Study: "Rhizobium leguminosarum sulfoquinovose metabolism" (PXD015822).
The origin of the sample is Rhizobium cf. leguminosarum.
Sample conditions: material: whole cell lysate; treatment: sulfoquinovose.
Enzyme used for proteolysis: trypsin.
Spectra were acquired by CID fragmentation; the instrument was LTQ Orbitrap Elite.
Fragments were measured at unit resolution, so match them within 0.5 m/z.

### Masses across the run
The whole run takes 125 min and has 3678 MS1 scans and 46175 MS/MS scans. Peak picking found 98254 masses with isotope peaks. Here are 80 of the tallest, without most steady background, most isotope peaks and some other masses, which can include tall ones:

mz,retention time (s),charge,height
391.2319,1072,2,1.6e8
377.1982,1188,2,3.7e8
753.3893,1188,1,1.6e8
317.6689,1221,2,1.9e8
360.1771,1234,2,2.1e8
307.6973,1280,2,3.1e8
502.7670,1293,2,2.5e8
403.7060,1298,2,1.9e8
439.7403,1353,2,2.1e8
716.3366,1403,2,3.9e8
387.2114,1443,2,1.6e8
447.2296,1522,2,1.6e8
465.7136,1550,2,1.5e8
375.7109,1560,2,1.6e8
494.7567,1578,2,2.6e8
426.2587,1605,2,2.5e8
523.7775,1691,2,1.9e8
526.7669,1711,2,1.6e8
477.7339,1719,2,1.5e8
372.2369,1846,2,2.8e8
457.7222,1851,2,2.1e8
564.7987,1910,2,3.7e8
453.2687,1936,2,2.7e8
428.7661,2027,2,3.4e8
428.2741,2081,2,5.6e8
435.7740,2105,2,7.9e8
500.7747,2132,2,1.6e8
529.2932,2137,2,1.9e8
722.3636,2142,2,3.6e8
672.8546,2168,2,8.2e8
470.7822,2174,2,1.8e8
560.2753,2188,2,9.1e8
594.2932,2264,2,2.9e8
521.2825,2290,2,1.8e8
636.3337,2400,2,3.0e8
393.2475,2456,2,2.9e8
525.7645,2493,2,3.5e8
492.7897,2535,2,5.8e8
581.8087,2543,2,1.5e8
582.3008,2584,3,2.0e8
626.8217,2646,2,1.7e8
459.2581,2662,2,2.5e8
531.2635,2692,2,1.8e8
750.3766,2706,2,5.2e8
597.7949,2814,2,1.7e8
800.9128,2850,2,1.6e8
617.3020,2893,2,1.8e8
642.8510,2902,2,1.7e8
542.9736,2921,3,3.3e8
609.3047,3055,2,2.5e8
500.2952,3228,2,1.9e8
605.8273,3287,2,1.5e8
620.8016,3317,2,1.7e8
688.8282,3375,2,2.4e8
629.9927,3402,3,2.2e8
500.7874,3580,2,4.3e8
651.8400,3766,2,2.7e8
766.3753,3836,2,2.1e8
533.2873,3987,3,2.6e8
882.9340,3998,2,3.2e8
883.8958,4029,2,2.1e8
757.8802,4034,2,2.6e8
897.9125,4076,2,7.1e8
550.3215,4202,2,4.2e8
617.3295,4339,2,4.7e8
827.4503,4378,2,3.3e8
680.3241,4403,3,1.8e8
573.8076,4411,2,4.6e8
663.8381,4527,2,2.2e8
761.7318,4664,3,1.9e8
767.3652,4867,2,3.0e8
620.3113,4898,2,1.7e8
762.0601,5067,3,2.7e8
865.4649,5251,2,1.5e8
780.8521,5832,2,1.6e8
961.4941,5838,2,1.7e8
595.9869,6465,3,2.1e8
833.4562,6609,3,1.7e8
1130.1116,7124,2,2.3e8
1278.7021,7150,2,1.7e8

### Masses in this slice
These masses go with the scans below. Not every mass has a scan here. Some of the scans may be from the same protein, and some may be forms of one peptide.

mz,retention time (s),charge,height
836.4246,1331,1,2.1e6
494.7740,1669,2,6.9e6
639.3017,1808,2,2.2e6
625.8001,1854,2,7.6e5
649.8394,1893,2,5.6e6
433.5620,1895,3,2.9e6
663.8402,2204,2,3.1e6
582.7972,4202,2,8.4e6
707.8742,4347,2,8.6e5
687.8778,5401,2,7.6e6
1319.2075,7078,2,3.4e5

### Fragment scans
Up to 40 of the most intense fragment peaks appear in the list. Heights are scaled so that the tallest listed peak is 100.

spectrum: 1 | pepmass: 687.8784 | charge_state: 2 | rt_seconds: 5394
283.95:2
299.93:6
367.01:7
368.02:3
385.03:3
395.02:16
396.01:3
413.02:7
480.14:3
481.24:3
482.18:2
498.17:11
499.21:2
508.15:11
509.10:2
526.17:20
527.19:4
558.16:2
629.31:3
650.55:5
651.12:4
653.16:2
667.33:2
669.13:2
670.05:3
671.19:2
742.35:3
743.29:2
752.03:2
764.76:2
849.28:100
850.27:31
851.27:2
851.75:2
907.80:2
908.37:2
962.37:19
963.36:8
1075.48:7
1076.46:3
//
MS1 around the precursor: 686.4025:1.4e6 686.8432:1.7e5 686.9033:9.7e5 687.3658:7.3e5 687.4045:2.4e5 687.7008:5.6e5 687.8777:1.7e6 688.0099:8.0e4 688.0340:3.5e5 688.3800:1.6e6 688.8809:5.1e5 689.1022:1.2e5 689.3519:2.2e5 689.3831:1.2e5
Fragment matches: 653.16 -> y5 | 849.28 -> y7 +PV | 962.37 -> y8 +L | 1075.48 -> y9 +L | 299.93 -> b3 +EGL | 413.02 -> b4 +L | 526.17 -> b5 +L | 395.02 -> b4-H2O | 508.15 -> b5-H2O | 385.03 -> a4 | 498.17 -> a5 | 396.01 -> b4-H2O+i | 509.10 -> b5-H2O+i | 527.19 -> b5+i | 850.27 -> y7+i | 963.36 -> y8+i | 1076.46 -> y9+i
Peptide call: EGLLLPVDDYIK - good, 90%

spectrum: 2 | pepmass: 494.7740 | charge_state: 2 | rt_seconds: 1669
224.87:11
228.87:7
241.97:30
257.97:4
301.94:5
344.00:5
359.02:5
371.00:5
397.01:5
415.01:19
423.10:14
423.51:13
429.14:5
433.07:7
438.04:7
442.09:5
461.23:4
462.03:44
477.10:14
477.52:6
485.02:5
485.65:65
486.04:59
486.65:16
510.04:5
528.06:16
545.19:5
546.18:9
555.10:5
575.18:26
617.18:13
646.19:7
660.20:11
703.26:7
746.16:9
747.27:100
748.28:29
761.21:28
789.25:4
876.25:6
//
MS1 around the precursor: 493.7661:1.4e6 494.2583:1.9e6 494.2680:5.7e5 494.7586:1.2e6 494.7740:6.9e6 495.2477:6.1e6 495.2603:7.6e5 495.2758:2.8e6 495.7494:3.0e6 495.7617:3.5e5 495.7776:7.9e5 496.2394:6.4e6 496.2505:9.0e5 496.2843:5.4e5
Fragment matches: 359.02 -> y3 +LAR | 545.19 -> y5 +SV | 660.20 -> y6 +D | 747.27 -> y7 +S | 438.04 -> y8²⁺ +Q | 241.97 -> b2 +LQ | 528.06 -> y5-NH3 | 224.87 -> b2-NH3 | 485.65 -> precursor-H2O²⁺ | 748.28 -> y7+i
Peptide call: LQSDSVLAR - firm, 98%

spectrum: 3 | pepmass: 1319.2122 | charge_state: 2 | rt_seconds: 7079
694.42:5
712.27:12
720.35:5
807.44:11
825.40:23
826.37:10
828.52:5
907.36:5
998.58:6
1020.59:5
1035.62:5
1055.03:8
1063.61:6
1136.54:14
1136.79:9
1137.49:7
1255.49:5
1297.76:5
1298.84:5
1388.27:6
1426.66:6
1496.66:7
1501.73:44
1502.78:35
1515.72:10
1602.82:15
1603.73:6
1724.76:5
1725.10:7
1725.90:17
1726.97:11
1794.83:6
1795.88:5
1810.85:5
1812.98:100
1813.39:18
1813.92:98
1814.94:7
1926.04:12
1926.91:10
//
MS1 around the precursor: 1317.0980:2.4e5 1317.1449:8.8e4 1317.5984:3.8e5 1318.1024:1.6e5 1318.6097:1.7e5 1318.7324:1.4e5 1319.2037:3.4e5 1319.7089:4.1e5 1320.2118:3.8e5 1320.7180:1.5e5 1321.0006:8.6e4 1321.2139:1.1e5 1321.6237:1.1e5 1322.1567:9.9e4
Fragment matches: 720.35 -> y7 | 1501.73 -> y14 | 1602.82 -> y15 +T | 1812.98 -> y17 +PL | 1926.04 -> y18 +L | 712.27 -> b7 | 825.40 -> b8 +L | 1035.62 -> b10 +PL | 1136.54 -> b11 +T | 1794.83 -> y17-H2O | 694.42 -> b7-H2O | 807.44 -> b8-H2O | 826.37 -> b8+i | 1502.78 -> y14+i | 1603.73 -> y15+i | 1926.91 -> y18+i
Peptide call: TDILVGLLPLTPETSGFYNAGLFAK - tentative, 60%

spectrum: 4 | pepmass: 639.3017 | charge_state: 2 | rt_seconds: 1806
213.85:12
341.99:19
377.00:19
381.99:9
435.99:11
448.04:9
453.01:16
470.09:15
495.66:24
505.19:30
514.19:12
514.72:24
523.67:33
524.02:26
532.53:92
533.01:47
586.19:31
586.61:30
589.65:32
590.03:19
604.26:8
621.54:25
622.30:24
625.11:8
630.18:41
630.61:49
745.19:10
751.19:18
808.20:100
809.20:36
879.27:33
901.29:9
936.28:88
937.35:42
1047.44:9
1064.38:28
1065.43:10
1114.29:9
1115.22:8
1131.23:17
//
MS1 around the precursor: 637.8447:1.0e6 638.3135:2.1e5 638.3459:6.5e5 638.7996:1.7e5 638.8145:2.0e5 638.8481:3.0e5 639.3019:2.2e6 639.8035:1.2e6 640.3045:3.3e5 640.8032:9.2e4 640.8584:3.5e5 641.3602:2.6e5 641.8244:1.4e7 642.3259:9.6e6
Fragment matches: 377.00 -> y3 +MVK | 448.04 -> y4 +A | 505.19 -> y5 +G | 751.19 -> y7 +DM | 808.20 -> y8 +G | 879.27 -> y9 +A | 936.28 -> y10 +G | 1064.38 -> y11 +Q | 532.53 -> y11²⁺ | 589.65 -> y12²⁺ +N | 213.85 -> b2 +VN | 341.99 -> b3 +Q | 470.09 -> b5 +GA | 901.29 -> b10 | 1131.23 -> b12 +MV | 381.99 -> b4-NH3 | 453.01 -> b5-NH3 | 625.11 -> b7-NH3 | 1114.29 -> b12-NH3 | 745.19 -> a8 | 630.61 -> precursor-H2O²⁺ | 809.20 -> y8+i | 937.35 -> y10+i | 1065.43 -> y11+i
Peptide call: VNQGAGDMGAMVK - firm, 99%

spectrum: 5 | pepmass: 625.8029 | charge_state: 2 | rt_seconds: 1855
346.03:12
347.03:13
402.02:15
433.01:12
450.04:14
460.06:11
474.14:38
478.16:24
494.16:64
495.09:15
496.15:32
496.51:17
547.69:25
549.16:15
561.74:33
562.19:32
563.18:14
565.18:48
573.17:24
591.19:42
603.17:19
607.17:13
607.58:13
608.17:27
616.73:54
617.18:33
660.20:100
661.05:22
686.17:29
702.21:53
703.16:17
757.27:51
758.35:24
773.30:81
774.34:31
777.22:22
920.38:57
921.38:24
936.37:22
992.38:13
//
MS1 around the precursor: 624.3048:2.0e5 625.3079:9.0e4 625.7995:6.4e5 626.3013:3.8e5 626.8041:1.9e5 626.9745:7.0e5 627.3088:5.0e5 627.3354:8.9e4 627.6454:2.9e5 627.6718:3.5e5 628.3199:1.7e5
Fragment matches: 494.16 -> y4 | 565.18 -> y5 +A | 702.21 -> y6 +H | 773.30 -> y7 +A | 920.38 -> y8 +F | 496.15 -> y9²⁺ +A | 561.74 -> y10²⁺ +M | 478.16 -> b5 | 549.16 -> b6 +A | 686.17 -> b7 +H | 757.27 -> b8 +A | 460.06 -> b5-H2O | 450.04 -> a5 | 616.73 -> precursor-H2O²⁺ | 495.09 -> y4+i | 703.16 -> y6+i | 758.35 -> b8+i | 774.34 -> y7+i | 921.38 -> y8+i
Peptide call: GAMAFAHAPYSK - firm, 99%

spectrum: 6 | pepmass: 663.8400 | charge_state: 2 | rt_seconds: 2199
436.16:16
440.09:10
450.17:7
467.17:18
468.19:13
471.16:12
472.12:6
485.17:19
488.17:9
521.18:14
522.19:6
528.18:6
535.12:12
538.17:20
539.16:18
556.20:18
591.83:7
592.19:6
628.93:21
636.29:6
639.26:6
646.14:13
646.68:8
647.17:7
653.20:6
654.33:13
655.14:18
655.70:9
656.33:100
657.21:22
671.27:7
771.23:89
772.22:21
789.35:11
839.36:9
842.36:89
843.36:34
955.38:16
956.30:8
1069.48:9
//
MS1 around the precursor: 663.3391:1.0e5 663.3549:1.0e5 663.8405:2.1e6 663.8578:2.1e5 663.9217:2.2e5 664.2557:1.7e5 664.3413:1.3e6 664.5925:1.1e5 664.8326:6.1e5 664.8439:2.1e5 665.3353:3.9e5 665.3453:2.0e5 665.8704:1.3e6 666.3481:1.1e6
Fragment matches: 488.17 -> y4 | 656.33 -> y6 +PA | 771.23 -> y7 +D | 842.36 -> y8 +A | 955.38 -> y9 +L | 1069.48 -> y10 +N | 535.12 -> y10²⁺ | 591.83 -> y11²⁺ +I | 485.17 -> b5 | 556.20 -> b6 +A | 671.27 -> b7 +D | 839.36 -> b9 +PA | 471.16 -> y4-NH3 | 639.26 -> y6-NH3 | 467.17 -> b5-H2O | 538.17 -> b6-H2O | 653.20 -> b7-H2O | 528.18 -> a6 | 657.21 -> y6+i | 772.22 -> y7+i | 843.36 -> y8+i | 956.30 -> y9+i
Peptide call: GSINLADPANQAR - firm, 99%

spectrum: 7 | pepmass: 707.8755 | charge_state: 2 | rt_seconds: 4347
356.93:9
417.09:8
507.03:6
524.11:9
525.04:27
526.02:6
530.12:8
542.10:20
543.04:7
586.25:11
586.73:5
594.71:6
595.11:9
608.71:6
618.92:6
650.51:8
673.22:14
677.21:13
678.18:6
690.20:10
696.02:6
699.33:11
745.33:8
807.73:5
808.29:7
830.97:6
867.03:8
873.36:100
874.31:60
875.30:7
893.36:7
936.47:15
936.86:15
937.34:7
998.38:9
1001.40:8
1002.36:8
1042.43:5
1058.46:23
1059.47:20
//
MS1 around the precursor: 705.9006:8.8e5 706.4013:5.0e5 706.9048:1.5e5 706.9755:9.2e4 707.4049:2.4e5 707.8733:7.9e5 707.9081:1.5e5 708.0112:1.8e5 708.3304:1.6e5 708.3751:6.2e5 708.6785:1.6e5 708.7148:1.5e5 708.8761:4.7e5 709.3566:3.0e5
Fragment matches: 417.09 -> y4 | 530.12 -> y5 +I | 677.21 -> y6 +F | 873.36 -> y8 +PV | 1001.40 -> y9 +Q | 1058.46 -> y10 +G | 586.25 -> y11²⁺ +L | 650.51 -> y13²⁺ +GA | 356.93 -> b4 | 542.10 -> b6 +GQ | 998.38 -> b10 | 524.11 -> b6-H2O | 525.04 -> b6-NH3 | 526.02 -> b6-NH3+i | 543.04 -> b6+i | 678.18 -> y6+i | 874.31 -> y8+i
Peptide call: N(+0.98)GALGQPVFINAGR - good, 95%

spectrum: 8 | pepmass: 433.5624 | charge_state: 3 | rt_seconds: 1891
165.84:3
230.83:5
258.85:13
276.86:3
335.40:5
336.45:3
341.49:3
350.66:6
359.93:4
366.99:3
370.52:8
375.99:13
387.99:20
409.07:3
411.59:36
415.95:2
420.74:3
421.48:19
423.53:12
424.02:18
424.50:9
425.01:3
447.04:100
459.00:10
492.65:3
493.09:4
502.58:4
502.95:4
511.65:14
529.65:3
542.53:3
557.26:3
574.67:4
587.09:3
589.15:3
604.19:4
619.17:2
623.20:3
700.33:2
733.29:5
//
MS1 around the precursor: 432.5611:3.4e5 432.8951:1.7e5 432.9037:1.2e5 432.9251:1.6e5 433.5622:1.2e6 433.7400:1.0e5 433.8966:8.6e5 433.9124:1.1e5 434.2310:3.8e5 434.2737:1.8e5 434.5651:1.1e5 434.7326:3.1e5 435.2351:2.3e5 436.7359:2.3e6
Fragment matches: 375.99 -> y7²⁺ | 411.59 -> y8²⁺ +A | 447.04 -> y9²⁺ +A | 511.65 -> y10²⁺ or b10-H2O²⁺
Peptide call: EFEAAHPGVTIK - good, 90%

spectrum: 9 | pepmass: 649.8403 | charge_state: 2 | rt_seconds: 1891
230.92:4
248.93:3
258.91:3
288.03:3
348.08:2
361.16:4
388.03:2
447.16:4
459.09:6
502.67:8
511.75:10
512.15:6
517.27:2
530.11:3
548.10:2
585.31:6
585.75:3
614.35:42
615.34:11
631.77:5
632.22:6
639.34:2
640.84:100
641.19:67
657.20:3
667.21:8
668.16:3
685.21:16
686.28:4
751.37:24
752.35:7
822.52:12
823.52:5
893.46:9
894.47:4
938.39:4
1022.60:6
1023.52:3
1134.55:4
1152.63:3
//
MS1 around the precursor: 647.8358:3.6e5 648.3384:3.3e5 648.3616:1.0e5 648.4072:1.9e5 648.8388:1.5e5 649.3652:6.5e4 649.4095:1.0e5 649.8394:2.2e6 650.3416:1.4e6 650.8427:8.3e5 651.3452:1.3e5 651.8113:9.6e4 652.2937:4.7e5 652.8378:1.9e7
Fragment matches: 361.16 -> y3 +TIK | 517.27 -> y5 +GV | 614.35 -> y6 +P | 751.37 -> y7 +H | 822.52 -> y8 +A | 893.46 -> y9 +A | 447.16 -> y9²⁺ | 1022.60 -> y10 +E | 511.75 -> y10²⁺ | 585.31 -> y11²⁺ +F | 548.10 -> b5 | 685.21 -> b6 +H | 938.39 -> b9 +PGV | 502.67 -> y10-H2O²⁺ | 388.03 -> b3-H2O | 459.09 -> b4-H2O | 530.11 -> b5-H2O | 667.21 -> b6-H2O | 1134.55 -> b11-H2O | 657.20 -> a6 | 640.84 -> precursor-H2O²⁺ | 615.34 -> y6+i | 668.16 -> b6-H2O+i | 686.28 -> b6+i | 752.35 -> y7+i | 823.52 -> y8+i | 894.47 -> y9+i | 1023.52 -> y10+i
Peptide call: EFEAAHPGVTIK - firm, 99%

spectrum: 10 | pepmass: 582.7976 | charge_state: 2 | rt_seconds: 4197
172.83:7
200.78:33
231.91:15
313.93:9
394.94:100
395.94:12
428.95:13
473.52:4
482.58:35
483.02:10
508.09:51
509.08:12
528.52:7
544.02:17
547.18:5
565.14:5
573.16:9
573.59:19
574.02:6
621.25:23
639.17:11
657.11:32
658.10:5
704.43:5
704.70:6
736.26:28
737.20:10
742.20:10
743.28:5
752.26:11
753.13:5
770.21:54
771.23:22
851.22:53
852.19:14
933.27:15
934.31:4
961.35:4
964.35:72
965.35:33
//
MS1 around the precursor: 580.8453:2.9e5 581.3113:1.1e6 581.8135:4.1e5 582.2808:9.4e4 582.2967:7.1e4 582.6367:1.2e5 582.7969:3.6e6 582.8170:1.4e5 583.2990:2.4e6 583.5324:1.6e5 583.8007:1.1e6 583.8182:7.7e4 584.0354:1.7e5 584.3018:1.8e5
Fragment matches: 231.91 -> y2 +GR | 394.94 -> y3 +Y | 508.09 -> y4 +I | 621.25 -> y5 +L | 736.26 -> y6 +D | 851.22 -> y7 +D | 964.35 -> y8 +L | 482.58 -> y8²⁺ | 547.18 -> y9²⁺ +E | 200.78 -> b2 +AE | 313.93 -> b3 +L | 428.95 -> b4 +D | 544.02 -> b5 +D | 657.11 -> b6 +L | 770.21 -> b7 +I | 933.27 -> b8 +Y | 473.52 -> y8-H2O²⁺ | 639.17 -> b6-H2O | 752.26 -> b7-H2O | 172.83 -> a2 | 742.20 -> a7 | 573.59 -> precursor-H2O²⁺ | 395.94 -> y3+i | 509.08 -> y4+i | 658.10 -> b6+i | 737.20 -> y6+i | 753.13 -> b7-H2O+i | 771.23 -> b7+i | 852.19 -> y7+i | 934.31 -> b8+i | 965.35 -> y8+i
Peptide call: AELDDLIYGR - firm, 99%

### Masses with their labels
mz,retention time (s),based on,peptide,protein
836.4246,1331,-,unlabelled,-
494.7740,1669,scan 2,LQSDSVLAR,ABC transporter substrate-binding protein (A0A2K9Z0P4)
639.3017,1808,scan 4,VNQGAGDMGAMVK,ABC transporter substrate-binding protein (A0A2K9Z0P4)
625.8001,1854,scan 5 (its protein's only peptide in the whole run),GAMAFAHAPYSK,Cytidine deaminase (A0A7K3VBX3) (rests on one peptide)
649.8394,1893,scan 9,EFEAAHPGVTIK,ABC transporter substrate-binding protein (A0A2K9Z0P4)
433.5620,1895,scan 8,EFEAAHPGVTIK,ABC transporter substrate-binding protein (A0A2K9Z0P4)
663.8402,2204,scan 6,GSINLADPANQAR,Glyoxylate/hydroxypyruvate reductase A (A0A179BTS5)
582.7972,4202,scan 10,AELDDLIYGR,ABC transporter substrate-binding protein (A0A2K9Z0P4)
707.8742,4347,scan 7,N(+0.98)GALGQPVFINAGR,Glyoxylate/hydroxypyruvate reductase A (A0A179BTS5)
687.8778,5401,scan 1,EGLLLPVDDYIK,ABC transporter substrate-binding protein (A0A2K9Z0P4)
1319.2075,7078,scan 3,TDILVGLLPLTPETSGFYNAGLFAK (uncertain),"Glyoxylate/hydroxypyruvate reductase A (A0A179BTS5), if the peptide is right"

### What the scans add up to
- Scans 1, 2, 4, 8, 9 and 10: 5 peptides of ABC transporter substrate-binding protein (CUJ84_Chr001412, A0A2K9Z0P4, Rhizobium leguminosarum). These scans cover residues 65-76, 104-128, 135-143 and 232-241 of its 448 residues.
- Scans 6 and 7: 2 peptides of Glyoxylate/hydroxypyruvate reductase A (A4U53_21170, A0A179BTS5, Rhizobium leguminosarum). These scans cover residues 30-42 and 221-234 of its 319 residues. Scan 3 may belong here too.